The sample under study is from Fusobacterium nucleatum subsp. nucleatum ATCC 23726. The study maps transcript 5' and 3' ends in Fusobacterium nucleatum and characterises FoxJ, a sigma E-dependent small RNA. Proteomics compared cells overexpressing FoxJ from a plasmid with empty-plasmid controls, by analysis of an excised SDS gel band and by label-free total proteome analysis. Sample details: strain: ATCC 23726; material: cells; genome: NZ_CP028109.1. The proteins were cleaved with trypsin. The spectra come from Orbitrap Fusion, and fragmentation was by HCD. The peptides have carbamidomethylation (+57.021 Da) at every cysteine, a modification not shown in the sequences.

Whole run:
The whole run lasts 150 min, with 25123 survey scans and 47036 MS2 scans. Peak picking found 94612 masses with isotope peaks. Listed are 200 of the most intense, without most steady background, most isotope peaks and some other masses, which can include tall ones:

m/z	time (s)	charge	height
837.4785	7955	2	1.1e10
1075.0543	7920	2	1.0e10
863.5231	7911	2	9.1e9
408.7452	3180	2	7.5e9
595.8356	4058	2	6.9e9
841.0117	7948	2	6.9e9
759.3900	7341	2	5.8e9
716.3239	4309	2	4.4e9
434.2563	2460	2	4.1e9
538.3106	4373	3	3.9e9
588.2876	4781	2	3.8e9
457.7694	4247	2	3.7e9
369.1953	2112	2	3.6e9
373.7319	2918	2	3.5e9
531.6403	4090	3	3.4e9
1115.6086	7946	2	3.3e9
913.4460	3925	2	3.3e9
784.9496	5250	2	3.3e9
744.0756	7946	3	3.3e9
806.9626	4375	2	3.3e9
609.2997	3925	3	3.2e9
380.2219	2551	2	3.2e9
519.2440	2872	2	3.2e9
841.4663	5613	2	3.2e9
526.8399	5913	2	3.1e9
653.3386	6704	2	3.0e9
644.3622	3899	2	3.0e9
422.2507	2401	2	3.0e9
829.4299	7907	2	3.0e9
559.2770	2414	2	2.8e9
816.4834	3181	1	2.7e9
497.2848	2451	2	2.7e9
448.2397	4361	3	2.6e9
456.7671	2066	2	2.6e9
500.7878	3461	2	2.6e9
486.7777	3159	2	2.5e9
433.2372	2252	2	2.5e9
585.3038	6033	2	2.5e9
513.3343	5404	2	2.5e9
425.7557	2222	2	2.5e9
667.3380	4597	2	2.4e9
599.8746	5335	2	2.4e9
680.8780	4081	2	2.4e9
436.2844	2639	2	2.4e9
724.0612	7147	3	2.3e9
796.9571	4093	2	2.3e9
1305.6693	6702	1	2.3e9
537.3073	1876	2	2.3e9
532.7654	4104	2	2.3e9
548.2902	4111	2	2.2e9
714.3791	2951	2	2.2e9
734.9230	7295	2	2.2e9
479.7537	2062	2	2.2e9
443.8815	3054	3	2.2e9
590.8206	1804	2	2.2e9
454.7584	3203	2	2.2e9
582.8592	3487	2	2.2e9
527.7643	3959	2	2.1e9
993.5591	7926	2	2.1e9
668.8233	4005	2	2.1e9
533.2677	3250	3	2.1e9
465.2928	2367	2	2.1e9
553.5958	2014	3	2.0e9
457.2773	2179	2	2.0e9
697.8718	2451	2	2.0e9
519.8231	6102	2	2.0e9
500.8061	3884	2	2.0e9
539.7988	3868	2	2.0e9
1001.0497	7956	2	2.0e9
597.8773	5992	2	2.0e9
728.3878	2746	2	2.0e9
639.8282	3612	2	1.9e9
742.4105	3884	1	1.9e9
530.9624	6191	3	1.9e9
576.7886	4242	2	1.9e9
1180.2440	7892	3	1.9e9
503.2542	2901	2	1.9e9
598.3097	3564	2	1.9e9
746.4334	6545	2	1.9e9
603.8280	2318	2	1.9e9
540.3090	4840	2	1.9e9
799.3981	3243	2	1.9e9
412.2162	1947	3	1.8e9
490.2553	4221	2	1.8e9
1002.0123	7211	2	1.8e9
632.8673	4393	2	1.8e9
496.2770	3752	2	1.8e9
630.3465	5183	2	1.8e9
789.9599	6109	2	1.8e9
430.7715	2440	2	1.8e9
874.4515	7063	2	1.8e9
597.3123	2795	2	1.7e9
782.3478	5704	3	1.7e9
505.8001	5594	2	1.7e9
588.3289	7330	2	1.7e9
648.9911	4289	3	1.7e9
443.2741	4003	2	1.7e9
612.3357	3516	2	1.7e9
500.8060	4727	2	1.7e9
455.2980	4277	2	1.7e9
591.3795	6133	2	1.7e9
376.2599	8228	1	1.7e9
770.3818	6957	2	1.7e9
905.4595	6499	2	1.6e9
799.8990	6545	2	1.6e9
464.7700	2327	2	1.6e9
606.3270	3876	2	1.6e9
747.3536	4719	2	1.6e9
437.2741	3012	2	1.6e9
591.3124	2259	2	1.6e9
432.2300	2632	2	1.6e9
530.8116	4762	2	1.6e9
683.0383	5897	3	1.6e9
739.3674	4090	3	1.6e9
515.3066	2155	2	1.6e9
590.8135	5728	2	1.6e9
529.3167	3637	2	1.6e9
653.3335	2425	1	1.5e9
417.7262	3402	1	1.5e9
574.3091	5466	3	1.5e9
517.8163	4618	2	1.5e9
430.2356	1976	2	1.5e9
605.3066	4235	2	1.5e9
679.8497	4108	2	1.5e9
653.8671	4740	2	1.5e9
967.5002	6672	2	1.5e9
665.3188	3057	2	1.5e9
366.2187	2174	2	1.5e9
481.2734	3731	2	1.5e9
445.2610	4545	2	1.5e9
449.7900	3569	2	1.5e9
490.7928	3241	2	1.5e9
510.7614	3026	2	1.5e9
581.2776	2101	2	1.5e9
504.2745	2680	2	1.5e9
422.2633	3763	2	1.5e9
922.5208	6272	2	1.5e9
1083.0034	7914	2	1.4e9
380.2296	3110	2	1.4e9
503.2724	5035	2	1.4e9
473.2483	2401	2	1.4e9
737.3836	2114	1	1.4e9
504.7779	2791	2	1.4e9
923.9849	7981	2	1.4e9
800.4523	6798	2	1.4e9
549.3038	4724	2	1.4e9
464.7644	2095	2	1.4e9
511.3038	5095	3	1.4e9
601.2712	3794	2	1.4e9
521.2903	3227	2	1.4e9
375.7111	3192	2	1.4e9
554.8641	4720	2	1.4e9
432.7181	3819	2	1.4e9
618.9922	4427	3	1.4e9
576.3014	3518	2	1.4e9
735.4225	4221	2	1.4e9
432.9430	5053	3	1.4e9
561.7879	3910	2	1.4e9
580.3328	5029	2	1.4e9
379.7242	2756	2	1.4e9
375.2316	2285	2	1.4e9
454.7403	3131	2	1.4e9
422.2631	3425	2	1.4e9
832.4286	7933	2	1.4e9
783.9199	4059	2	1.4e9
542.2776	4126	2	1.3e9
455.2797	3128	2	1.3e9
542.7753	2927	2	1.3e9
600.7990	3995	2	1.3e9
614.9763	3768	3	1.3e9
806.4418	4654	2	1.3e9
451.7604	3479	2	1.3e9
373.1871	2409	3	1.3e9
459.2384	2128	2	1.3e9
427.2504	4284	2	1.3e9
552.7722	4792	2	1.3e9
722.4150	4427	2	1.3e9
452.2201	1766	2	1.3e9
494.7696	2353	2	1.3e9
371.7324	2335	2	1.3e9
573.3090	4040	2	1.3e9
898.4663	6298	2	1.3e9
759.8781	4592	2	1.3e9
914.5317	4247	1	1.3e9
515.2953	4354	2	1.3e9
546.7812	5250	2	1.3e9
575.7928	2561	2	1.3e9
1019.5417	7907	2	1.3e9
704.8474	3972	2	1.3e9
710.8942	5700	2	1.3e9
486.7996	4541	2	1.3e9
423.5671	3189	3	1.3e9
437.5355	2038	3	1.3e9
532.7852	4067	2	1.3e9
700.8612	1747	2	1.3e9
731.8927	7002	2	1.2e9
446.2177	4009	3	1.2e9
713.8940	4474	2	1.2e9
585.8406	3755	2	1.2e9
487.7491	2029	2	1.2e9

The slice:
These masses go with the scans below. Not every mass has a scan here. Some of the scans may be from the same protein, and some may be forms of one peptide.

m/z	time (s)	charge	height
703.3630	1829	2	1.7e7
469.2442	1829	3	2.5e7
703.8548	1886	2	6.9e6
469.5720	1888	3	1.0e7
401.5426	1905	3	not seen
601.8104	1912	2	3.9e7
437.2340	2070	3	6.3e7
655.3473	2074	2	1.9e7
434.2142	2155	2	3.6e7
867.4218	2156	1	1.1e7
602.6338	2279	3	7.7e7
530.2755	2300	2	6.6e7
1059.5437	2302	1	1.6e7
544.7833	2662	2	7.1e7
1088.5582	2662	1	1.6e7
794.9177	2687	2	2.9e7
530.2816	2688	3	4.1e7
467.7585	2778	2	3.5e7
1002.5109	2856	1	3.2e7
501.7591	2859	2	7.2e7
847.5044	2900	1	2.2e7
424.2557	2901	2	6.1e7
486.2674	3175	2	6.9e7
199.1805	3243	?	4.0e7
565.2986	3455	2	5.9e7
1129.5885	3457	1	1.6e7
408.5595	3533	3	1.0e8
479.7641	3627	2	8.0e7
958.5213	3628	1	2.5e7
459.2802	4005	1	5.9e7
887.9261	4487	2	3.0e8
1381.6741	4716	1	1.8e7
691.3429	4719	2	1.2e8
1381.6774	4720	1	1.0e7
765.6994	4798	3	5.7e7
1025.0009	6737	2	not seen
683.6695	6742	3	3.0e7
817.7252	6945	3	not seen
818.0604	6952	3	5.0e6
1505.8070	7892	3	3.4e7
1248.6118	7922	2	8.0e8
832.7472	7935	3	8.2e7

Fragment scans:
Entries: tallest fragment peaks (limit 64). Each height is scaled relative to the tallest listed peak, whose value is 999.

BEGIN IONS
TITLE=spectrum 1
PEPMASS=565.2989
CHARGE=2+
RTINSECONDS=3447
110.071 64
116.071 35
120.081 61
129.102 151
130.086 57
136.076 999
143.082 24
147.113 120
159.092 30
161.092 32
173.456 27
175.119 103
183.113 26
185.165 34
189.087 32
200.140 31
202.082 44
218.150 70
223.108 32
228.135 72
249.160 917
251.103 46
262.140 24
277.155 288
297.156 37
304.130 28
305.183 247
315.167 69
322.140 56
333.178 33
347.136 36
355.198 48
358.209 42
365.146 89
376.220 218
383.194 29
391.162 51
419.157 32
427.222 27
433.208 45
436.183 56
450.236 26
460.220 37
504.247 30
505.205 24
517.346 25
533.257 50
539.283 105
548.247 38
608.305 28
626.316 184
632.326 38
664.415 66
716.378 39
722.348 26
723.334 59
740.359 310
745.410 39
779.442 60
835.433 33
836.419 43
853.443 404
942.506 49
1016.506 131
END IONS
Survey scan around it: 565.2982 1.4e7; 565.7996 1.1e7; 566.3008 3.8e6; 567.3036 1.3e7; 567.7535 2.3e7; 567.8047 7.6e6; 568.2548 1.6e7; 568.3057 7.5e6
Ion assignments:
y1: 147.113
y2: 218.150
y3: 305.183
y4: 376.220
y5: 539.283
y6: 626.316
y7: 740.359
y8: 853.443
y8^2+: 427.222
y9: 1016.506
b2: 277.155
y1-18: 129.102
y1-17: 130.086
y2-18: 200.140
y4-18: 358.209
y6-18: 608.305
y7-18: 722.348
y7-17: 723.334
y8-18: 835.433
y8-17: 836.419
a2: 249.160
int NS: 202.082
int SY-28: 223.108
int LN: 228.135
int SY: 251.103
int LNS-18: 297.156
int SYA-18: 304.130
int LNS: 315.167
int SYA: 322.140
int NSY-18: 347.136
int NSY: 365.146
int NSYA: 436.183
immonium Y: 136.076
Possible peptides:
1) IYLNSYASAK [very strong]
From: Cell division protein FtsA (ftsA, D5RBA7)

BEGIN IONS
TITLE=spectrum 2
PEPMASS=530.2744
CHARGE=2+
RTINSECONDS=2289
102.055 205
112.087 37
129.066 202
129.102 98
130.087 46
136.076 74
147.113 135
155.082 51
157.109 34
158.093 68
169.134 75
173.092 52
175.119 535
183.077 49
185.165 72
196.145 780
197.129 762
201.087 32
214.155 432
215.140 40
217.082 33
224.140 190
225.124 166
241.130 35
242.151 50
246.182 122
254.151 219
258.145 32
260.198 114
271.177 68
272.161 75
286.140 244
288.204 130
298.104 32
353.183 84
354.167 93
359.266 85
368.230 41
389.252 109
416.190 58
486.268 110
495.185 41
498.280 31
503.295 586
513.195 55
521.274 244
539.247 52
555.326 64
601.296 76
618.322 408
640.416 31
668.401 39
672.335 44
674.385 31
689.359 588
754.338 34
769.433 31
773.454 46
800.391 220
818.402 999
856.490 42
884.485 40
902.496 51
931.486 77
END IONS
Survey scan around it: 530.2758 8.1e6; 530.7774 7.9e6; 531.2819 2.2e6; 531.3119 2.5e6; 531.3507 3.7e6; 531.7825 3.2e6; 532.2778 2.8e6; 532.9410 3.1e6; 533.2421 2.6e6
Ion assignments:
y1: 175.119
y2: 288.204
y3: 389.252
y4: 503.295
y5: 618.322
y6: 689.359
y7: 818.402
y8: 931.486
b2: 242.151
y1-18: 157.109
y1-17: 158.093
y2-17: 271.177
y4-17: 486.268
y5-17: 601.296
y6-17: 672.335
y7-18: 800.391
b2-18: 224.140
b2-17: 225.124
b3-18: 353.183
b3-17: 354.167
b5-18: 539.247
b7-18: 754.338
a2: 214.155
precursor-18^2+: 521.274
int EA-28: 173.092
int EA-18: 183.077
int TI-18: 197.129
int EA: 201.087
int TI: 215.140
immonium E: 102.055
immonium R-17: 112.087
Possible peptides:
1) QIEADNTIR [very strong]
From: Cell division protein FtsA (ftsA, D5RBA7)
Probably co-isolated: REVVAISER/2 at m/z 529.80, with b5 555.326, y6 674.385, y7 773.454, b8 884.485, y8 902.496

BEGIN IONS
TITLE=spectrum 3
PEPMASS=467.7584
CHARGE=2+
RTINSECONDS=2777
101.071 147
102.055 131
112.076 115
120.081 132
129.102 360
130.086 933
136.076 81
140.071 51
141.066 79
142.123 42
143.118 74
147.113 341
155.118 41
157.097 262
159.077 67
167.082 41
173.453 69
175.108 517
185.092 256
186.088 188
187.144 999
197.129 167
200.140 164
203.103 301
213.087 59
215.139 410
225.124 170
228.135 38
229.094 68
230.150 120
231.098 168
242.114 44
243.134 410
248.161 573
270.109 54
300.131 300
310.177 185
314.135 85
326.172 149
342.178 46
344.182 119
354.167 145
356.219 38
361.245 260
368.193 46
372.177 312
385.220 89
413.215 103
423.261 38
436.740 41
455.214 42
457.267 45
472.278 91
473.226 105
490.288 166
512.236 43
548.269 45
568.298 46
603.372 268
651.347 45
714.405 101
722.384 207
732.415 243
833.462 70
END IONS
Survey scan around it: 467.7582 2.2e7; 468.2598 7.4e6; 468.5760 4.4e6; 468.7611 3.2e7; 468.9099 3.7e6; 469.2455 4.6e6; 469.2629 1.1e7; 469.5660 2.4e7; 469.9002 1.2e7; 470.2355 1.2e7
Ion assignments:
y1: 147.113
y2: 248.161
y3: 361.245
y4: 490.288
y5: 603.372
y6: 732.415
y7: 833.462
b2: 203.103
y1-18: 129.102
y1-17: 130.086
y2-18: 230.150
y4-18: 472.278
y6-18: 714.405
b2-18: 185.092
b3-18: 314.135
a2: 175.108
int TEL-18: 326.172
int TEL: 344.182
int ELE-18: 354.167
int LEI: 356.219
int ELE: 372.177
int LEIT: 457.267
int TELE: 473.226
immonium E: 102.055
Possible peptides:
1) TTELEITK [very strong]
From: ATP synthase subunit b (atpF, Q8RGD8)

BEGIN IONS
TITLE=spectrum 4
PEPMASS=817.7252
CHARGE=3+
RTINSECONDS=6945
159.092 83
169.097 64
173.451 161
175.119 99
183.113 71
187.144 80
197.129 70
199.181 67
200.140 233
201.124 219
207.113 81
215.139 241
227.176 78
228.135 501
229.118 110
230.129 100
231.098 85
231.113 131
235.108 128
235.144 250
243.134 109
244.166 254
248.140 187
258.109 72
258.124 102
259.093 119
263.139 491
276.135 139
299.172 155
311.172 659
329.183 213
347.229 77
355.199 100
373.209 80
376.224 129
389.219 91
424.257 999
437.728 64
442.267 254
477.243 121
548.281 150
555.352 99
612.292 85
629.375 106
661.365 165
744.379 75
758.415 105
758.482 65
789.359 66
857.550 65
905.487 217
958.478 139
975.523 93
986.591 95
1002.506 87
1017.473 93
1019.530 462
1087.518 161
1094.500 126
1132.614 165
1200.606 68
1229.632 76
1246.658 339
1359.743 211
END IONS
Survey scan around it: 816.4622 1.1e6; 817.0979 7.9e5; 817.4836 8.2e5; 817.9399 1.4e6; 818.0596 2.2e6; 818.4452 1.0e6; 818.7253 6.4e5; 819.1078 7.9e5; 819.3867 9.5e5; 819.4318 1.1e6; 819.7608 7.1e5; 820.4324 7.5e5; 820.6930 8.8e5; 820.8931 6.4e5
Ion assignments:
y2: 244.166
y3: 373.209
y6: 744.379
y8: 958.478
y9: 1087.518
y10: 1200.606
b6: 789.359
b8: 1017.473
y3-18: 355.199
Possible peptides:
1) MDRKEEIDSFLEDVEEIEPK [strong]
From: Cell division protein FtsA (ftsA, D5RBA7)

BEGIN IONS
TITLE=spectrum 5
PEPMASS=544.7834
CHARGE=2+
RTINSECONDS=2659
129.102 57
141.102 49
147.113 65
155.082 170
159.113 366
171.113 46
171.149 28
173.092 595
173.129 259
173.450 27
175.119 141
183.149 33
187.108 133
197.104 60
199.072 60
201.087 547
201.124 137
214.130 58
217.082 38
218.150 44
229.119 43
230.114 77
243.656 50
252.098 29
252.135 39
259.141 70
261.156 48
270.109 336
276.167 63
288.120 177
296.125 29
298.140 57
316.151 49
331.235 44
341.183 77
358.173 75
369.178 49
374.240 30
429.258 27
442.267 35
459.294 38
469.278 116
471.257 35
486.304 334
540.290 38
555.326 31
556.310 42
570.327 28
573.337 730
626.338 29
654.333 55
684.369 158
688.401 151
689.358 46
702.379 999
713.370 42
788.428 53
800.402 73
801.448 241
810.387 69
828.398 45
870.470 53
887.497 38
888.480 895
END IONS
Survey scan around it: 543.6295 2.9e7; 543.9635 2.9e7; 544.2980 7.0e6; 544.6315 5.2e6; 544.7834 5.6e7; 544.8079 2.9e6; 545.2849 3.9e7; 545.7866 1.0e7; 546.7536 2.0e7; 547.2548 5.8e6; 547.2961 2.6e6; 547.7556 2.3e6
Ion assignments:
y1: 175.119
y2: 276.167
y4: 486.304
y5: 573.337
y6: 702.379
y7: 801.448
y8: 888.480
b2: 201.087
b3: 288.120
y2-17: 259.141
y4-17: 469.278
y5-18: 555.326
y5-17: 556.310
y6-18: 684.369
y8-18: 870.470
b3-18: 270.109
b4-18: 369.178
a2: 173.092
int SV-28: 159.113
int SV: 187.108
int ES-18: 199.072
int VE-28: 201.124
int ES: 217.082
int VE: 229.119
int ESV-18: 298.140
int ESV: 316.151
Possible peptides:
1) AESVESPITR [very strong]
From: Cell division protein FtsA (ftsA, D5RBA7)
Probably co-isolated: GRPTQGGSSITQQLAK/3 at m/z 543.63, with y1 147.113, b2 214.130, y2 218.150, y3 331.235, y4 459.294, b5 540.290, b7 654.333, y6 688.401, b9 828.398

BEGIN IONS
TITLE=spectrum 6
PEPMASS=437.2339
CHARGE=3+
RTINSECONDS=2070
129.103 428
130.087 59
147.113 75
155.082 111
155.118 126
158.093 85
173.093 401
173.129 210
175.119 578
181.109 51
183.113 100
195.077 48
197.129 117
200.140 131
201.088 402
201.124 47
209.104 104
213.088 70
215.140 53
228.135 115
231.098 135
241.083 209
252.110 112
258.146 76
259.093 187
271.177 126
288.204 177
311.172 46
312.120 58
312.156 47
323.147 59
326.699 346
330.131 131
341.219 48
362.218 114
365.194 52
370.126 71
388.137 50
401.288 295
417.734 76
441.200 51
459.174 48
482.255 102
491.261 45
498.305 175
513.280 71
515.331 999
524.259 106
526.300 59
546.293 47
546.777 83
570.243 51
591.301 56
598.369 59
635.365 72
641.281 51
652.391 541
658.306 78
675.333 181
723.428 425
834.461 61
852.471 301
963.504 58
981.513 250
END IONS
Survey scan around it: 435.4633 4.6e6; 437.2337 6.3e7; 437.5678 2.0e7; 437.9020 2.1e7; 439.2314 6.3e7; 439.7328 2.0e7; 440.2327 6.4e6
Ion assignments:
y1: 175.119
y2: 288.204
y3: 401.288
y4: 515.331
y5: 652.391
y5^2+: 326.699
y6: 723.428
y6^2+: 362.218
y7: 852.471
y8: 981.513
y8^2+: 491.261
y10^2+: 591.301
b2: 200.140
b6: 658.306
y1-17: 158.093
y2-17: 271.177
y4-17: 498.305
y5-17: 635.365
y7-18: 834.461
y7-18^2+: 417.734
y8-18: 963.504
y8-18^2+: 482.255
y9-18^2+: 546.777
b2-17: 183.113
b3-18: 311.172
b3-17: 312.156
b4-17: 441.200
b5-17: 570.243
b6-17: 641.281
int AE-28: 173.093
int AH-28: 181.109
int AE: 201.088
int AH: 209.104
int NL: 228.135
int EE-28: 231.098
int EE-18: 241.083
int HN: 252.110
int EE: 259.093
int AEE-18: 312.120
int AHN: 323.147
int AEE: 330.131
int NLI: 341.219
int HNL: 365.194
int EEE-18: 370.126
int EEE: 388.137
int AEEE: 459.174
Possible peptides:
1) KAEEEAHNLIR [very strong]
From: ATP synthase subunit b (atpF, Q8RGD8)

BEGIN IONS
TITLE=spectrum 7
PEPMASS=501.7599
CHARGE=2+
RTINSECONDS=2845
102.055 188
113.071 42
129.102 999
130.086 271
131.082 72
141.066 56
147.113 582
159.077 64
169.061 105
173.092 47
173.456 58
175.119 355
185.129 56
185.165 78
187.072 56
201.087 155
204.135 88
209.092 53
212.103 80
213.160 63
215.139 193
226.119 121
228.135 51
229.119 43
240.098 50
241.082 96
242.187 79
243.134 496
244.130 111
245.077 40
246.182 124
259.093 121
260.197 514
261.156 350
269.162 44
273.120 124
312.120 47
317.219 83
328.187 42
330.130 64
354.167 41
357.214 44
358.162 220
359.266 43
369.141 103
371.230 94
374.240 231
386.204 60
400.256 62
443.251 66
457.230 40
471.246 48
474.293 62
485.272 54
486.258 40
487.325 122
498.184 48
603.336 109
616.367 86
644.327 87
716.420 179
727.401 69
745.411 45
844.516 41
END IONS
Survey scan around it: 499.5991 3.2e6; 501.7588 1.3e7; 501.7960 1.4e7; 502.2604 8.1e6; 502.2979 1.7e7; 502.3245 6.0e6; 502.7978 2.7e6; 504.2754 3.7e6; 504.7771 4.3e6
Ion assignments:
y1: 147.113
y2: 261.156
y3: 374.240
y4: 487.325
y5: 616.367
y6: 745.411
b2: 187.072
y1-18: 129.102
y1-17: 130.086
y2-17: 244.130
y3-17: 357.214
y6-18: 727.401
b2-18: 169.061
b3-18: 240.098
b4-18: 369.141
b5-18: 498.184
a1: 102.055
a2: 159.077
int AEE-18: 312.120
int AEE: 330.130
Possible peptides:
1) EGAEEILNK [very strong]
From: Cell division protein FtsA (ftsA, D5RBA7)
Probably co-isolated: GTKIEDIVK/2 at m/z 501.80, with y2 246.182, y3 359.266, b4 400.256, y4 474.293, y5 603.336, b6 644.327, y6 716.420, y7 844.516

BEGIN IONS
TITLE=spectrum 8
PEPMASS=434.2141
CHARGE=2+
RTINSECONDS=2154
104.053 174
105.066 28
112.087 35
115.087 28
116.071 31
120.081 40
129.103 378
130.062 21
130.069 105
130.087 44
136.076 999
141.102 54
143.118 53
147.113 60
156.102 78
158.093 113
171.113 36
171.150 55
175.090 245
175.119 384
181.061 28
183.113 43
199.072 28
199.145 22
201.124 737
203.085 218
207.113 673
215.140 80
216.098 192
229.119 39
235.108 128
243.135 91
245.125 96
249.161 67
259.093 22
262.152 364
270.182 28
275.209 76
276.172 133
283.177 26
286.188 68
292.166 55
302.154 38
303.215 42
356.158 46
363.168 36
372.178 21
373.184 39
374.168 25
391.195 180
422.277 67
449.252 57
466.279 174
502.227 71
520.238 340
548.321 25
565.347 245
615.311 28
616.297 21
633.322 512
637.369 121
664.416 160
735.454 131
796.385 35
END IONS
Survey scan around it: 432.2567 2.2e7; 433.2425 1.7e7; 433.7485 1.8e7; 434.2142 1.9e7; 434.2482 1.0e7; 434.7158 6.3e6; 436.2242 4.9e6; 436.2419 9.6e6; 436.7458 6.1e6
Ion assignments:
y1: 175.119
y2: 262.152
y3: 391.195
y4: 520.238
y5: 633.322
y6: 796.385
b2: 235.108
y1-17: 158.093
y2-17: 245.125
y3-18: 373.184
y3-17: 374.168
y4-18: 502.227
y5-18: 615.311
y5-17: 616.297
a2: 207.113
int LE-28: 215.140
int LE: 243.135
int EE: 259.093
int LEE: 372.178
immonium R-17: 112.087
immonium Y: 136.076
Possible peptides:
1) AYLEESR [very strong]
From: Cell division protein FtsA (ftsA, D5RBA7)
Probably co-isolated: MAVVYKR/2 at m/z 433.75, with b2 203.085, b3 302.154, y2 303.215, y3 466.279, y4 565.347, y5 664.416, y6 735.454

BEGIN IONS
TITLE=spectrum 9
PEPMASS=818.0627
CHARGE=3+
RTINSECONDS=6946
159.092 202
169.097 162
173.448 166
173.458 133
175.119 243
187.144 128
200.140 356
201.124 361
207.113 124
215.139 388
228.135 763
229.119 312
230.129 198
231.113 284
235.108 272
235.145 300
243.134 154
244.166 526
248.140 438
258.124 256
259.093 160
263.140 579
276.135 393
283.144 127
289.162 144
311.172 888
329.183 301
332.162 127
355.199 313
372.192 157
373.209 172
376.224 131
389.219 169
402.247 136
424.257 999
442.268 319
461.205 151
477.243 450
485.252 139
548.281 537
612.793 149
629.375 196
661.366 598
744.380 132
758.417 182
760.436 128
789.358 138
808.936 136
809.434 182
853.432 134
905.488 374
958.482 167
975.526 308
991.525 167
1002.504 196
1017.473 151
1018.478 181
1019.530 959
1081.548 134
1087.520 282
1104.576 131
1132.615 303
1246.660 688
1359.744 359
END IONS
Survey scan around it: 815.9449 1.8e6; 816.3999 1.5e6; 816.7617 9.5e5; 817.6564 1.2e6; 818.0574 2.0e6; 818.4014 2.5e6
Ion assignments:
y2: 244.166
y3: 373.209
y6: 744.380
y8: 958.482
y9: 1087.520
b6: 789.358
b8: 1017.473
y3-18: 355.199
b8 M+1: 1018.478
Possible peptides:
1) MDRKEEIDSFLEDVEEIEPK at M+1 [strong]
From: Cell division protein FtsA (ftsA, D5RBA7)

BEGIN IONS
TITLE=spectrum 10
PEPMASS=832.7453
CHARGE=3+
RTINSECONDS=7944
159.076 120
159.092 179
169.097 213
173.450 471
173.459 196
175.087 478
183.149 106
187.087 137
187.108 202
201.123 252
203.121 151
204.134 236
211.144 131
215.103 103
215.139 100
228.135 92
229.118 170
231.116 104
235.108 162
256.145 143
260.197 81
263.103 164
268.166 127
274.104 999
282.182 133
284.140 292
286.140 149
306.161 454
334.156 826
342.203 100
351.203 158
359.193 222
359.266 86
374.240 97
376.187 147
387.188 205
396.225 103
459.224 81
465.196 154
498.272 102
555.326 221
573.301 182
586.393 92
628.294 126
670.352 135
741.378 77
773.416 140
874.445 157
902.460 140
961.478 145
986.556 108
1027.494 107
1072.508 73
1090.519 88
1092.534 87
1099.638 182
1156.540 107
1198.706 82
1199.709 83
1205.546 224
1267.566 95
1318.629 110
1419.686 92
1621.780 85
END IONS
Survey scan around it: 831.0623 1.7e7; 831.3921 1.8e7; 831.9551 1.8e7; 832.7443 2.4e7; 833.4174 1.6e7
Ion assignments:
y5: 555.326
y6: 670.352
y8: 874.445
y9: 961.478
y10: 1090.519
y11: 1205.546
y12: 1318.629
y13: 1419.686
y15: 1621.780
b2: 159.076
b3: 274.104
b4: 387.188
y10-18: 1072.508
a4: 359.193
int GDI: 286.140
int DII: 342.203
int IDF: 376.187
Possible peptides:
1) TGDIIDFITTTIDESGFN(+0.98)GHLTK [very strong]
From: Cell division protein FtsA (ftsA, D5RBA7)

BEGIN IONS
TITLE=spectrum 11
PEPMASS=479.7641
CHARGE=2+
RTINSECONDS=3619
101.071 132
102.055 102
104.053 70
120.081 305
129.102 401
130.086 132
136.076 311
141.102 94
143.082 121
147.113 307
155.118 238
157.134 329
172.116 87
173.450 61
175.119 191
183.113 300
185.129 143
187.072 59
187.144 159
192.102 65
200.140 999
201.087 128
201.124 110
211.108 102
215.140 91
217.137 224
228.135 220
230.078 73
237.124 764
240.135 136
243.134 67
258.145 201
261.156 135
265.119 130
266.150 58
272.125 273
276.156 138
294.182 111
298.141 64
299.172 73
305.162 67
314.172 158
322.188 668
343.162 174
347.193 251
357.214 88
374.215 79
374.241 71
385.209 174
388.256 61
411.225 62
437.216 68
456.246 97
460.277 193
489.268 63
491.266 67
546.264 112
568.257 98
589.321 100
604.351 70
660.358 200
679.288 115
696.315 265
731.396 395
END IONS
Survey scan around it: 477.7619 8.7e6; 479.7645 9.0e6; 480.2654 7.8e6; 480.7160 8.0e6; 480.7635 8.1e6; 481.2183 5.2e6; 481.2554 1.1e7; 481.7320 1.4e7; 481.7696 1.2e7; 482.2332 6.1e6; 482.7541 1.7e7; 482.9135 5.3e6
Ion assignments:
y1: 147.113
y2: 276.156
y3: 347.193
y4: 460.277
y5: 589.321
y6: 660.358
y7: 731.396
b2: 228.135
b3: 299.172
y1-18: 129.102
y1-17: 130.086
y2-18: 258.145
b2-17: 211.108
a2: 200.140
int AAE: 272.125
int AEL: 314.172
int LAAE: 385.209
immonium E: 102.055
Possible peptides:
1) NLAAELAEK [very strong]
From: ATP synthase subunit b (atpF, Q8RGD8)

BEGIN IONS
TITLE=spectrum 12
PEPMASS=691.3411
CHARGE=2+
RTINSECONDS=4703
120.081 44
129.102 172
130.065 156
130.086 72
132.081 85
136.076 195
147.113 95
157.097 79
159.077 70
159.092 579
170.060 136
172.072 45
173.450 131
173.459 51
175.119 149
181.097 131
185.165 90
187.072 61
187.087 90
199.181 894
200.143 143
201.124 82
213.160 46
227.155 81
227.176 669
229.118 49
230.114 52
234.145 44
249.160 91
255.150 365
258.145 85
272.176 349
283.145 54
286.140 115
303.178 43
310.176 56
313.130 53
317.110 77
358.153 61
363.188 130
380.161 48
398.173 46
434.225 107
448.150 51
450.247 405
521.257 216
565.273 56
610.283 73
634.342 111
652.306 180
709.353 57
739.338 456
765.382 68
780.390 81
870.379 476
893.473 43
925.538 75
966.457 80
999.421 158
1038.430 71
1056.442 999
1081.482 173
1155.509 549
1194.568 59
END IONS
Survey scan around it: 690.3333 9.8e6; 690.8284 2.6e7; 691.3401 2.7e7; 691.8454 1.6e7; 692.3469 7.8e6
Ion assignments:
y1: 175.119
y2: 303.178
y3: 450.247
y4: 565.273
y5: 652.306
y6: 739.338
y7: 870.379
y8: 999.421
y9: 1056.442
y10: 1155.509
b2: 227.176
y9-18: 1038.430
a2: 199.181
int VG-28: 129.102
int VG: 157.097
int GE-28: 159.077
int LV-28: 185.165
int GE: 187.072
int LV: 213.160
int VGE: 286.140
immonium F: 120.081
Possible peptides:
1) LLVGEMSSDFQR [very strong]
From: Cell division protein FtsA (ftsA, D5RBA7)
Probably co-isolated: WLDSNMLSASEK/2 at m/z 690.83, with y1 147.113, y3 363.188, y4 434.225, y5 521.257, y6 634.342, y7 765.382, y9 966.457, y10 1081.482, y11 1194.568

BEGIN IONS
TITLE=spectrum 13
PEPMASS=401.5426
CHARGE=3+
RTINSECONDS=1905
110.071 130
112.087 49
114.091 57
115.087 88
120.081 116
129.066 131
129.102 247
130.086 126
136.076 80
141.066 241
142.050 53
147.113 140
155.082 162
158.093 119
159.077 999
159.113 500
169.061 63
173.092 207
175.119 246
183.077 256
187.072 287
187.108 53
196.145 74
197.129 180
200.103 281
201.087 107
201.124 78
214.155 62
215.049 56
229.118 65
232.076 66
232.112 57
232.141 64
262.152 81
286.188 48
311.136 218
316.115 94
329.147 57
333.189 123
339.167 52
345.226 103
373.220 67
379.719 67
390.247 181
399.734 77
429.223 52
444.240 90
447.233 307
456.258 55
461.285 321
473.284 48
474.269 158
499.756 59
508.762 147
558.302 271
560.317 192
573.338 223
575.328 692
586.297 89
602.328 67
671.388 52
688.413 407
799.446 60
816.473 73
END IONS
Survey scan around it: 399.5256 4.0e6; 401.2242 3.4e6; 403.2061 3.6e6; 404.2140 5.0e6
Ion assignments:
y1: 147.113
y3: 390.247
y4: 461.285
y5: 575.328
y6: 688.413
y7: 816.473
b2: 187.072
b3: 316.115
y1-18: 129.102
y1-17: 130.086
y2-17: 286.188
y3-17: 373.220
y5-17: 558.302
y6-17: 671.388
y7-17: 799.446
y7-18^2+: 399.734
b2-18: 169.061
a2: 159.077
int EAQ-18: 311.136
int EAQ: 329.147
int NASR: 429.223
immonium R-17: 112.087
Possible peptides:
1) DAEAQINASRK [very strong]
From: ATP synthase subunit b (atpF, Q8RGD8)

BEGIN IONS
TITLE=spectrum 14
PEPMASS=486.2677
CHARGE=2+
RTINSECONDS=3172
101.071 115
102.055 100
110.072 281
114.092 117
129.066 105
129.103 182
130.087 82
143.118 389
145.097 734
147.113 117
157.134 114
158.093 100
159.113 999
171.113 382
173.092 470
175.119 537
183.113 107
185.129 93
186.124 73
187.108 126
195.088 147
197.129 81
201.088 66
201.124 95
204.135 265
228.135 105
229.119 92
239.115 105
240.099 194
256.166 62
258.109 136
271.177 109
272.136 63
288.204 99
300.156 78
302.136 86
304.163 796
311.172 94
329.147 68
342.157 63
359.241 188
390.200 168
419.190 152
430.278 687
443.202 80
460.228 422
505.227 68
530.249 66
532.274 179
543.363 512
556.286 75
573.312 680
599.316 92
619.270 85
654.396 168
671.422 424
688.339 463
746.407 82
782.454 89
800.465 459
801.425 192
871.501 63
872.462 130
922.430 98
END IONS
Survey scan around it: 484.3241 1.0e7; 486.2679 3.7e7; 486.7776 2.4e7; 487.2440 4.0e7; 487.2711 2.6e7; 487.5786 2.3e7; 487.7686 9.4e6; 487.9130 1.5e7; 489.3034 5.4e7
Ion assignments:
y1: 175.119
y4: 460.228
y5: 573.312
y6: 688.339
y7: 801.425
y8: 872.462
b2: 171.113
y1-17: 158.093
y2-17: 272.136
y4-17: 443.202
y5-17: 556.286
a2: 143.118
int ALD: 300.156
Possible peptides:
1) VALDIGNNR [very strong]
From: Cell division protein FtsA (ftsA, D5RBA7)
Probably co-isolated: TAEQIAALR/2 at m/z 486.78, with b2 173.092, y2 288.204, b3 302.136, y3 359.241, y4 430.278, y5 543.363, y6 671.422, y7 800.465, y8 871.501

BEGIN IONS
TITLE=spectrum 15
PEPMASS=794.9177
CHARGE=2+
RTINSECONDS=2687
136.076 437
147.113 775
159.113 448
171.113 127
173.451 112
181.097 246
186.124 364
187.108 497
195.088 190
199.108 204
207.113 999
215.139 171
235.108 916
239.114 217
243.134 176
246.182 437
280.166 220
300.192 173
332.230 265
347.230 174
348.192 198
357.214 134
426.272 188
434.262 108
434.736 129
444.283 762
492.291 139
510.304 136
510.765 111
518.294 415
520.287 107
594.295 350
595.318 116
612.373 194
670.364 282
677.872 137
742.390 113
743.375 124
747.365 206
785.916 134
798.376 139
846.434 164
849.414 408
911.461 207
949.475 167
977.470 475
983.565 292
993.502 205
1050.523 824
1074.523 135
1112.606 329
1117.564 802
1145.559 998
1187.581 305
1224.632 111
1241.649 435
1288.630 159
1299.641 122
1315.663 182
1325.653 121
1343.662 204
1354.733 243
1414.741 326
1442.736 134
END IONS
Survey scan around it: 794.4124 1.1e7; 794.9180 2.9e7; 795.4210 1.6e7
Against scan 8, this peptide measures about 721.41 Da heavier. The peaks in common include scan 8's b2. Shifted by that mass: scan 8's y2 to 983.565 (y9 here), y3 to 1112.606 (y10 here), y4 to 1241.649 (y11 here), y5 to 1354.733 (y12 here).
Ion assignments:
y1: 147.113
y2: 246.182
y3: 347.230
y4: 444.283
y6: 612.373
y9: 983.565
y9^2+: 492.291
y10: 1112.606
y11: 1241.649
y12: 1354.733
y12^2+: 677.872
b2: 235.108
b3: 348.192
b7: 849.414
b8: 977.470
b9: 1074.523
b10: 1145.559
b12: 1343.662
b13: 1442.736
y4-18: 426.272
y11-17: 1224.632
b12-18: 1325.653
a2: 207.113
a8: 949.475
a10: 1117.564
a12: 1315.663
a13: 1414.741
precursor-18^2+: 785.916
int PT-28: 171.113
int PT-18: 181.097
int PT: 199.108
int LE-28: 215.139
int LE: 243.134
immonium Y: 136.076
Possible peptides:
1) AYLEESRQPAPTVK [very strong]
From: Cell division protein FtsA (ftsA, D5RBA7)
Probably co-isolated: SVLTHGFVNDGEGKK/2 at m/z 794.41, with b2 187.108, b3 300.192, y3 332.230, y5 518.294, b6 595.318, b7 742.390, y7 747.365, y8 846.434, y9 993.502, y10 1050.523, y11 1187.581, y12 1288.630

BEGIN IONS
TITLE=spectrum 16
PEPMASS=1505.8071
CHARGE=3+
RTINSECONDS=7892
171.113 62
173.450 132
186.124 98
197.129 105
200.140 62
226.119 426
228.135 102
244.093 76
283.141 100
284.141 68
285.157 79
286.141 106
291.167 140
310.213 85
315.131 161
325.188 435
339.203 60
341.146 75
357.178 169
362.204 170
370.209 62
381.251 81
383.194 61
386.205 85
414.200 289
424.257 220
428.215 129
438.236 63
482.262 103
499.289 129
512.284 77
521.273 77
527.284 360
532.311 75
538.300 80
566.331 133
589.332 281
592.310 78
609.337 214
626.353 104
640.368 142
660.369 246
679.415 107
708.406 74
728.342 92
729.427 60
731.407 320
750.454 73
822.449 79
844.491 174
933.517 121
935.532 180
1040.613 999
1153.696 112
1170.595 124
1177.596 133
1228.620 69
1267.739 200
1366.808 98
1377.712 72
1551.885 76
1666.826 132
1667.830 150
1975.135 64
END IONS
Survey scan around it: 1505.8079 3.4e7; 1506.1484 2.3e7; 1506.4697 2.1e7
Ion assignments: nothing assigned
Possible peptides: unassigned

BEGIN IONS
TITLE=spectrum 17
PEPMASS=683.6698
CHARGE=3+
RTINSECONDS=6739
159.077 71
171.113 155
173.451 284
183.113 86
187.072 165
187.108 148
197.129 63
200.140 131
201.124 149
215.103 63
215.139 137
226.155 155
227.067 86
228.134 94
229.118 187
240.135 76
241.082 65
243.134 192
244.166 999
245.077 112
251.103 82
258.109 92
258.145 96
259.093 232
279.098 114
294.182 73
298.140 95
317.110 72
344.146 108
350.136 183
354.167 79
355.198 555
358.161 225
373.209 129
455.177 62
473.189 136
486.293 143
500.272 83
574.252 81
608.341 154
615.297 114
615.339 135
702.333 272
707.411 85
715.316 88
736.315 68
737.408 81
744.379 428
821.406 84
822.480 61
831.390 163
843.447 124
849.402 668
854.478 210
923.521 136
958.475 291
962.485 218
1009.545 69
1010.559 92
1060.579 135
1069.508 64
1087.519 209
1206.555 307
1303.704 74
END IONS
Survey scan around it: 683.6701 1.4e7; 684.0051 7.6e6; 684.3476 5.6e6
Relative to scan 4, the neutral mass is about 402.17 Da lighter. The peaks in common include scan 4's y2, y3, y6, y8 and y9. Shifted by that mass: that scan's b8 to 615.297 (b5 here).
Ion assignments:
y2: 244.166
y3: 373.209
y3^2+: 187.108
y4: 486.293
y5: 615.339
y6: 744.379
y7: 843.447
y8: 958.475
y9: 1087.519
b2: 258.145
b4: 500.272
b5: 615.297
b6: 702.333
b7: 849.402
b8: 962.485
b10: 1206.555
y2-18: 226.155
y3-18: 355.198
y9-18: 1069.508
b2-18: 240.135
b7-18: 831.390
a7: 821.406
int ID-28: 201.124
int DV: 215.103
int EI-28: 215.139
int ED-18: 227.067
int ID: 229.118
int EE-18: 241.082
int EI: 243.134
int ED: 245.077
int EE: 259.093
int EDV: 344.146
int DSF: 350.136
int EID: 358.161
int EDVE: 473.189
Possible peptides:
1) KEEIDSFLEDVEEIEPK [very strong]
From: Cell division protein FtsA (ftsA, D5RBA7)

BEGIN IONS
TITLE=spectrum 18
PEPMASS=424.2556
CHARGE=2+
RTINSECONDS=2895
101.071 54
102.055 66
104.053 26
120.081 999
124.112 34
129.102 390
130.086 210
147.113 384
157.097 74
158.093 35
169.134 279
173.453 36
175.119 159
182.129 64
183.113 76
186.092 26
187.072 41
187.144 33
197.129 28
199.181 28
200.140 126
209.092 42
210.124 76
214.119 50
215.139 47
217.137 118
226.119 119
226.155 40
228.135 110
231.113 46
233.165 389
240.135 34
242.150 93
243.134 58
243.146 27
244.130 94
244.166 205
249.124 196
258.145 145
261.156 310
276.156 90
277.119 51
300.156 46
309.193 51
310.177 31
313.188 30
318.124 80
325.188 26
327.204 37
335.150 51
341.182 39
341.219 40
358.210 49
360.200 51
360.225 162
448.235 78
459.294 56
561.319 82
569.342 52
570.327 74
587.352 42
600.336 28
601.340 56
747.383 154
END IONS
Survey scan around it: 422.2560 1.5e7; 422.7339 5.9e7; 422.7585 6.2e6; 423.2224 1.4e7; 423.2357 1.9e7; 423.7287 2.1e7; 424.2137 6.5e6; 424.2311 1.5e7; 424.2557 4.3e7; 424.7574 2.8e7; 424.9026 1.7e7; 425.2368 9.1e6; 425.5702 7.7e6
Ion assignments:
y1: 147.113
y3: 360.225
y4: 459.294
b2: 261.156
b5: 587.352
y1-18: 129.102
y1-17: 130.086
y2-17: 244.130
b2-18: 243.146
b5-18: 569.342
b5-17: 570.327
a2: 233.165
int QV-28: 200.140
int VN: 214.119
int QV: 228.135
int IQ: 242.150
int VVN: 313.188
int QVV: 327.204
int IQV: 341.219
immonium Q: 101.071
immonium F: 120.081
Possible peptides:
1) FIQVVNK [very strong]
From: Cell division protein FtsA (ftsA, D5RBA7)

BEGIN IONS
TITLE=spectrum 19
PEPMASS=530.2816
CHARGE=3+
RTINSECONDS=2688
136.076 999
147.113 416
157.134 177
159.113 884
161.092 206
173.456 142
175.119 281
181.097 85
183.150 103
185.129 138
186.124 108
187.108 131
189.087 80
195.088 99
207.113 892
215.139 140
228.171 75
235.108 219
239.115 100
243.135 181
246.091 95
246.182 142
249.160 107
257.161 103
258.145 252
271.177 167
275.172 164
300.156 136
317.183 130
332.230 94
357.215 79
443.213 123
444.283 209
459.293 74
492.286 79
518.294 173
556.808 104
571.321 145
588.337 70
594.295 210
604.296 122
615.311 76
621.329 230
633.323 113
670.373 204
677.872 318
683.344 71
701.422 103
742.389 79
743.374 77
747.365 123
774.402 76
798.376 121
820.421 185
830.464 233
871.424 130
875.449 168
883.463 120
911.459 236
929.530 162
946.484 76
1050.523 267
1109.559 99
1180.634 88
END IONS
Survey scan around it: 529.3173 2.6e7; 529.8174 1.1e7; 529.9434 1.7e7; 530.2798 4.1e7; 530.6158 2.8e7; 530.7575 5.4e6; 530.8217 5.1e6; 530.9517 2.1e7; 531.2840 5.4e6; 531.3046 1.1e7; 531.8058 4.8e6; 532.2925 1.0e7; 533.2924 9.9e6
Same neutral mass as scan 15, in a different charge state and at about the same time. The peaks in common include scan 15's b2, y1, y2, y4, y9^2+ and y12^2+.
Ion assignments:
y1: 147.113
y2: 246.182
y4: 444.283
y9^2+: 492.286
y10^2+: 556.808
y11^2+: 621.329
y12^2+: 677.872
b2: 235.108
y5-18^2+: 249.160
a2: 207.113
immonium Y: 136.076
Possible peptides:
1) AYLEESRQPAPTVK [very strong]
From: Cell division protein FtsA (ftsA, D5RBA7)
Probably co-isolated: KVELEAIQK/2 at m/z 529.32, with b2 228.171, y2 275.172, b3 357.215, y4 459.293, y5 588.337, y6 701.422, y7 830.464, y8 929.530

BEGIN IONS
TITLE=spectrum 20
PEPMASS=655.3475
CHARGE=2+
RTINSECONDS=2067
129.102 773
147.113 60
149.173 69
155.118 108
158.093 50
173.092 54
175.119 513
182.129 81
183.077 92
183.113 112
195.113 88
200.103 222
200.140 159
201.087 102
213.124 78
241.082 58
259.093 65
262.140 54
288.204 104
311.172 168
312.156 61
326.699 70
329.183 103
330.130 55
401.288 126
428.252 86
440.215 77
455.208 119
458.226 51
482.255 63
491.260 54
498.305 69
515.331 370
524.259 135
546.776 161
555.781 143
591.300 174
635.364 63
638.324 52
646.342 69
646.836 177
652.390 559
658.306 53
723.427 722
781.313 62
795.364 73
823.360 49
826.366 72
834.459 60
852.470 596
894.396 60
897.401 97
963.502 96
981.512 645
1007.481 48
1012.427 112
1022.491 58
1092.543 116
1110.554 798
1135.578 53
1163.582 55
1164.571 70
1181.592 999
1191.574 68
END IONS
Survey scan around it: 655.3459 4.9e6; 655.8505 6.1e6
The same neutral mass as scan 6, at another charge and at about the same time. Shared peaks include scan 6's y4, y5, y5^2+, y6, y7, y8, y8^2+ and y10^2+.
Ion assignments:
y1: 175.119
y2: 288.204
y3: 401.288
y4: 515.331
y5: 652.390
y5^2+: 326.699
y6: 723.427
y7: 852.470
y8: 981.512
y8^2+: 491.260
y9: 1110.554
y9^2+: 555.781
y10: 1181.592
y10^2+: 591.300
b2: 200.140
b3: 329.183
b4: 458.226
b6: 658.306
b7: 795.364
b8^2+: 455.208
b9: 1022.491
b10: 1135.578
y1-17: 158.093
y4-17: 498.305
y5-17: 635.364
y7-18: 834.459
y8-18: 963.502
y8-18^2+: 482.255
y9-18: 1092.543
y9-18^2+: 546.776
y10-18: 1163.582
y10-17: 1164.571
b2-18: 182.129
b2-17: 183.113
b3-18: 311.172
b3-17: 312.156
b4-18: 440.215
precursor-18^2+: 646.342
precursor-17^2+: 646.836
int AE-28: 173.092
int AE-18: 183.077
int AE: 201.087
int EE-18: 241.082
int EE: 259.093
int AEE: 330.130
Possible peptides:
1) KAEEEAHNLIR [very strong]
From: ATP synthase subunit b (atpF, Q8RGD8)

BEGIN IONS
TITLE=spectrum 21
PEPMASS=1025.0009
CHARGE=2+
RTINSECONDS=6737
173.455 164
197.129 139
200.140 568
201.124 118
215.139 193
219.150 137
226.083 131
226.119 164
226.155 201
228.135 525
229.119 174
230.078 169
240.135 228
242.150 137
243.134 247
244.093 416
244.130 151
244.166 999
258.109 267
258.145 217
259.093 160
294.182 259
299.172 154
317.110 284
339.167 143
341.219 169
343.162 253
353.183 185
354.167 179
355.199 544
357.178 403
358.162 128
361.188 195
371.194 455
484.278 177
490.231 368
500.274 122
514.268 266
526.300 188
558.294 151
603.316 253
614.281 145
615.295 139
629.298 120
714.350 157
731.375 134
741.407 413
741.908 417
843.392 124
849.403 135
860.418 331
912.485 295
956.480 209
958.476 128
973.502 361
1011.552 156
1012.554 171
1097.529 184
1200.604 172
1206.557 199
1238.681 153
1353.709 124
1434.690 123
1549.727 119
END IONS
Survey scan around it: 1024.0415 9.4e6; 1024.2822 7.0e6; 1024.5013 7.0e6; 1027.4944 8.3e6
The same neutral mass as scan 17, in a different charge state and at about the same time. Recurring here: scan 17's b2, b4, b5, b7, b10, y2 and y8.
Ion assignments:
y2: 244.166
y8: 958.476
y10: 1200.604
y13: 1549.727
b2: 258.145
b4: 500.274
b5: 615.295
b7: 849.403
b10: 1206.557
y2-18: 226.155
y3-18: 355.199
b2-18: 240.135
int EID: 358.162
Possible peptides:
1) KEEIDSFLEDVEEIEPK [very strong]
From: Cell division protein FtsA (ftsA, D5RBA7)

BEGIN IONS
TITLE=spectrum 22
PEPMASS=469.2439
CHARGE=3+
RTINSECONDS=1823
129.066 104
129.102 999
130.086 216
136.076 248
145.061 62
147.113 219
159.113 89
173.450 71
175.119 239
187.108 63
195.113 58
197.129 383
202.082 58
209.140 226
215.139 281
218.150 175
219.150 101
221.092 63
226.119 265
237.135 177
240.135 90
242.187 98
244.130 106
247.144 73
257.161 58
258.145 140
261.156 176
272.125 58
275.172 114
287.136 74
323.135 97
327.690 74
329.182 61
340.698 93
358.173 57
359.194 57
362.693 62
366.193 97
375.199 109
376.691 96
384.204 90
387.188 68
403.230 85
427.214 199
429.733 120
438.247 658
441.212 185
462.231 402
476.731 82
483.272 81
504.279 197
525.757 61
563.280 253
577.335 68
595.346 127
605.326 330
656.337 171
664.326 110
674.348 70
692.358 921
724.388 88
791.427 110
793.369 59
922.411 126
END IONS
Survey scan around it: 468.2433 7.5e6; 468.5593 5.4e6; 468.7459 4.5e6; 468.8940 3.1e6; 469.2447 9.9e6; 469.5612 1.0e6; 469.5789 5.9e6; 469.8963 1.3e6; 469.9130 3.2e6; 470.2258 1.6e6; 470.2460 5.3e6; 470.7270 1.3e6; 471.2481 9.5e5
Ion assignments:
y1: 147.113
y2: 261.156
y3: 375.199
y4: 462.231
y5: 563.280
y6: 664.326
y7: 793.369
y8: 922.411
y9^2+: 525.757
y1-18: 129.102
y1-17: 130.086
y2-17: 244.130
y3-17: 358.173
b5-18: 595.346
b6-18: 724.388
a2: 215.139
int KEE: 387.188
Possible peptides:
1) EIIKEETTSNNK [very strong]
From: Cell division protein FtsA (ftsA, D5RBA7)
Probably co-isolated: GSVSTTVER/2 at m/z 468.24, with b2 145.061, y1 175.119, y3 403.230, y4 504.279, y5 605.326, y6 692.358, y7 791.427

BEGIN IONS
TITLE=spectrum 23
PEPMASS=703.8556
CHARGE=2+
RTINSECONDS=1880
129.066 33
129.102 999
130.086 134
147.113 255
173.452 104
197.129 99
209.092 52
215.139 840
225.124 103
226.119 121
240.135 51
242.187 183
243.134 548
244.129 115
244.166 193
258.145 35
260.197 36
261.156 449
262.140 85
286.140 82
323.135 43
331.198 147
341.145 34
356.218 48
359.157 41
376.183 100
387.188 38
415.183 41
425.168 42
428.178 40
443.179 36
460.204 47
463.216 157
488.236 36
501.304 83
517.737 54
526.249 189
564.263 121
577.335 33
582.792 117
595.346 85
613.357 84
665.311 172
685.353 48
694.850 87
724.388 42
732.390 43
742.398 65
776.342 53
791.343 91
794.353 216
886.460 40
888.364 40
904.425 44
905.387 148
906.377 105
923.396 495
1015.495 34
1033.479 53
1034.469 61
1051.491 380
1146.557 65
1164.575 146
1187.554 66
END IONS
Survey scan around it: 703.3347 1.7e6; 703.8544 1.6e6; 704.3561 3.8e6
Relative to scan 22, the neutral mass is about 0.99 Da heavier. Recurring here: scan 22's y1 and y2. Shifted by that mass: scan 22's y3 to 376.183, y4 to 463.216, y5 to 564.263, y6 to 665.311, y7 to 794.353.
Ion assignments:
y1: 147.113
y2: 261.156
y3: 376.183
y4: 463.216
y5: 564.263
y6: 665.311
y7: 794.353
y8: 923.396
y9: 1051.491
y9^2+: 526.249
y10: 1164.575
y10^2+: 582.792
b2: 243.134
b3: 356.218
b5: 613.357
b6: 742.398
b10: 1146.557
y1-18: 129.102
y1-17: 130.086
y2-17: 244.129
y3-17: 359.157
y7-18: 776.342
y8-18: 905.387
y8-17: 906.377
y9-18: 1033.479
y9-17: 1034.469
y9-17^2+: 517.737
b2-18: 225.124
b5-18: 595.346
b6-18: 724.388
a2: 215.139
precursor-18^2+: 694.850
int KE-18: 240.135
int IK: 242.187
int KE: 258.145
int KEE: 387.188
int KEET: 488.236
Possible peptides:
1) EIIKEETTSN(+0.98)NK [strong]
2) EIIKEETTSNN(+0.98)K [very weak]
From: Cell division protein FtsA (ftsA, D5RBA7)

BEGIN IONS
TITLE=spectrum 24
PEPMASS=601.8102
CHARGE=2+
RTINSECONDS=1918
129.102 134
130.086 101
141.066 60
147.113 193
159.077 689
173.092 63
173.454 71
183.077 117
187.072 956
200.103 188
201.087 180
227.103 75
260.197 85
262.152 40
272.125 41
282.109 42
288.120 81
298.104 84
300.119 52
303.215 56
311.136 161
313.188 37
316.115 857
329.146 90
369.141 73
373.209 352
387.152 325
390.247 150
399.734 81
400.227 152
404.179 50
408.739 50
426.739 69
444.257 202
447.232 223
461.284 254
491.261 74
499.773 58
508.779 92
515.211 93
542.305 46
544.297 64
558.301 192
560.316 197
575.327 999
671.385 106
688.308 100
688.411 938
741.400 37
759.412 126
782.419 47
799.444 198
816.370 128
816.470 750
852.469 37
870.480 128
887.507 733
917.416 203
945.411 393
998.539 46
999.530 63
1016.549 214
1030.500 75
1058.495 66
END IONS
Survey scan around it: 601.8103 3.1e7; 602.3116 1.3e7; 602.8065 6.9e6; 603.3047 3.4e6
Same neutral mass as scan 13, at another charge and at about the same time. The peaks in common include that scan's b2, b3, y1, y3, y4, y5, y6 and y7.
Ion assignments:
y1: 147.113
y2: 303.215
y3: 390.247
y4: 461.284
y5: 575.327
y6: 688.411
y7: 816.470
y7^2+: 408.739
y8: 887.507
y8^2+: 444.257
y9: 1016.549
y9^2+: 508.779
y10^2+: 544.297
b2: 187.072
b3: 316.115
b4: 387.152
b5: 515.211
y1-18: 129.102
y1-17: 130.086
y5-17: 558.301
y6-17: 671.385
y7-17: 799.444
y7-18^2+: 399.734
y7-17^2+: 400.227
y8-17: 870.480
y9-18: 998.539
y9-17: 999.530
y9-18^2+: 499.773
b3-18: 298.104
b4-18: 369.141
a2: 159.077
a3: 288.120
int AE-28: 173.092
int AE-18: 183.077
int AQ: 200.103
int AE: 201.087
int AEA: 272.125
int EAQ-18: 311.136
int AQI: 313.188
int EAQ: 329.146
Possible peptides:
1) DAEAQINASRK [very strong]
From: ATP synthase subunit b (atpF, Q8RGD8)
Probably co-isolated: LRCEEQELK/2 at m/z 602.80, with y2 260.197, b5 688.308, b6 816.370, b7 945.411, b8 1058.495

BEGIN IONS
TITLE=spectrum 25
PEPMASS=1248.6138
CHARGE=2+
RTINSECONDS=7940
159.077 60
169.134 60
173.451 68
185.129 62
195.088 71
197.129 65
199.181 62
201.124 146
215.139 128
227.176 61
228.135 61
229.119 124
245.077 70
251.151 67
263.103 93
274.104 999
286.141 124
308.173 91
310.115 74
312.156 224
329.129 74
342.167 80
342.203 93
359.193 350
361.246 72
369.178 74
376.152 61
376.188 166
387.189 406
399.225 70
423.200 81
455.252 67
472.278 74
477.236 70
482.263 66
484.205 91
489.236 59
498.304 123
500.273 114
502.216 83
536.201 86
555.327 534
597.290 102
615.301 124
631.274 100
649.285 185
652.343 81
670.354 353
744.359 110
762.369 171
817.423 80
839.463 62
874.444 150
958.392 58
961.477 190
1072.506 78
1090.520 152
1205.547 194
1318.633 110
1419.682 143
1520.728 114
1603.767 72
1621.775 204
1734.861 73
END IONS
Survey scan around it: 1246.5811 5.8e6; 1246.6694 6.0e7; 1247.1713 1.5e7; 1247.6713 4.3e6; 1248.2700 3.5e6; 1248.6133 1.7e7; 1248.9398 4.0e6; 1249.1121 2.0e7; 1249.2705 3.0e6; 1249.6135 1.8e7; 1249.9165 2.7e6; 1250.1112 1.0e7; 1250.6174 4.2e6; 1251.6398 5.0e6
Same neutral mass as scan 10, in a different charge state and at about the same time. Shared peaks include that scan's y6, y8, y9, y10, y11, y12, y13 and y15.
Ion assignments:
y3: 361.246
y4: 498.304
y5: 555.327
y6: 670.354
y7: 817.423
y8: 874.444
y9: 961.477
y10: 1090.520
y11: 1205.547
y12: 1318.633
y13: 1419.682
y14: 1520.728
y15: 1621.775
y16: 1734.861
b2: 159.077
b3: 274.104
b4: 387.189
b5: 500.273
b6: 615.301
b7: 762.369
y6-18: 652.343
y10-18: 1072.506
y15-18: 1603.767
b4-18: 369.178
b5-18: 482.263
b6-18: 597.290
b7-18: 744.359
a4: 359.193
a5: 472.278
int GH: 195.088
int IT-18: 197.129
int II-28: 199.181
int DI-28: 201.124
int IT: 215.139
int II: 227.176
int DI: 229.119
int DE: 245.077
int HL: 251.151
int DF: 263.103
int GDI: 286.141
int GHL: 308.173
int N(+0.98)GH: 310.115
int DII: 342.203
int IDF: 376.188
int GDII: 399.225
int N(+0.98)GHL: 423.200
int DFIT: 477.236
Possible peptides:
1) TGDIIDFITTTIDESGFN(+0.98)GHLTK [very strong]
From: Cell division protein FtsA (ftsA, D5RBA7)

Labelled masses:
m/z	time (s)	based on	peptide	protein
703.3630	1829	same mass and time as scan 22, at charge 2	EIIKEETTSNNK	ftsA
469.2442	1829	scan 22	EIIKEETTSNNK	ftsA
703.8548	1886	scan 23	EIIKEETTSN(+0.98)NK (site uncertain)	ftsA
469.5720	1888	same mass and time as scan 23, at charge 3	EIIKEETTSN(+0.98)NK (site uncertain)	ftsA
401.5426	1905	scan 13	DAEAQINASRK	atpF
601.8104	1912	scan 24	DAEAQINASRK	atpF
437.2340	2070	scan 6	KAEEEAHNLIR	atpF
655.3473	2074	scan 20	KAEEEAHNLIR	atpF
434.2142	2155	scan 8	AYLEESR	ftsA
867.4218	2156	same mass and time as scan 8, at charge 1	AYLEESR	ftsA
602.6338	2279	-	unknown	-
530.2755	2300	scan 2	QIEADNTIR	ftsA
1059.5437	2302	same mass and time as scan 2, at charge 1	QIEADNTIR	ftsA
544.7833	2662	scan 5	AESVESPITR	ftsA
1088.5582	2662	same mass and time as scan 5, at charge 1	AESVESPITR	ftsA
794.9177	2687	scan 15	AYLEESRQPAPTVK	ftsA
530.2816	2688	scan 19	AYLEESRQPAPTVK	ftsA
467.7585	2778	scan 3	TTELEITK	atpF
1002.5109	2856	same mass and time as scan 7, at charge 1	EGAEEILNK	ftsA
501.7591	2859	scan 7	EGAEEILNK	ftsA
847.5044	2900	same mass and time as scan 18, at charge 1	FIQVVNK	ftsA
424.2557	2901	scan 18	FIQVVNK	ftsA
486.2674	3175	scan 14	VALDIGNNR	ftsA
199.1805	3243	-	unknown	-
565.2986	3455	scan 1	IYLNSYASAK	ftsA
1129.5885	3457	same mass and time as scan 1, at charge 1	IYLNSYASAK	ftsA
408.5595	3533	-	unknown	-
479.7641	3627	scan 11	NLAAELAEK	atpF
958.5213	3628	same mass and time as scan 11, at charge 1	NLAAELAEK	atpF
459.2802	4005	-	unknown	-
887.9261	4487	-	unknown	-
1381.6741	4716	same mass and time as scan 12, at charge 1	LLVGEMSSDFQR	ftsA
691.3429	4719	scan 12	LLVGEMSSDFQR	ftsA
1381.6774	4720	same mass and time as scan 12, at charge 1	LLVGEMSSDFQR	ftsA
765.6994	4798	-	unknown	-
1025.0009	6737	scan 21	KEEIDSFLEDVEEIEPK	ftsA
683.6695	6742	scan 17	KEEIDSFLEDVEEIEPK	ftsA
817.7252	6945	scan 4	MDRKEEIDSFLEDVEEIEPK	ftsA
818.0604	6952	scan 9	MDRKEEIDSFLEDVEEIEPK at M+1	ftsA
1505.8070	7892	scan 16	unknown	-
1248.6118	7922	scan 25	TGDIIDFITTTIDESGFN(+0.98)GHLTK	ftsA
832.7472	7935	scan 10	TGDIIDFITTTIDESGFN(+0.98)GHLTK	ftsA

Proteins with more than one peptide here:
- Scans 1, 2, 4, 5, 7, 8, 9, 10, 12, 14, 15, 17, 18, 19, 21, 22, 23 and 25: 13 peptides of Cell division protein FtsA (ftsA, D5RBA7). These scans cover residues 9-17, 20-31, 67-76, 173-179, 187-196, 254-262, 267-275, 294-316, 377-390, 394-405 and 411-430 of its 447 residues.
- Scans 3, 6, 11, 13, 20 and 24: 4 peptides of ATP synthase subunit b (atpF, Q8RGD8). These scans cover residues 63-73, 85-95, 107-114 and 129-137 of its 163 residues.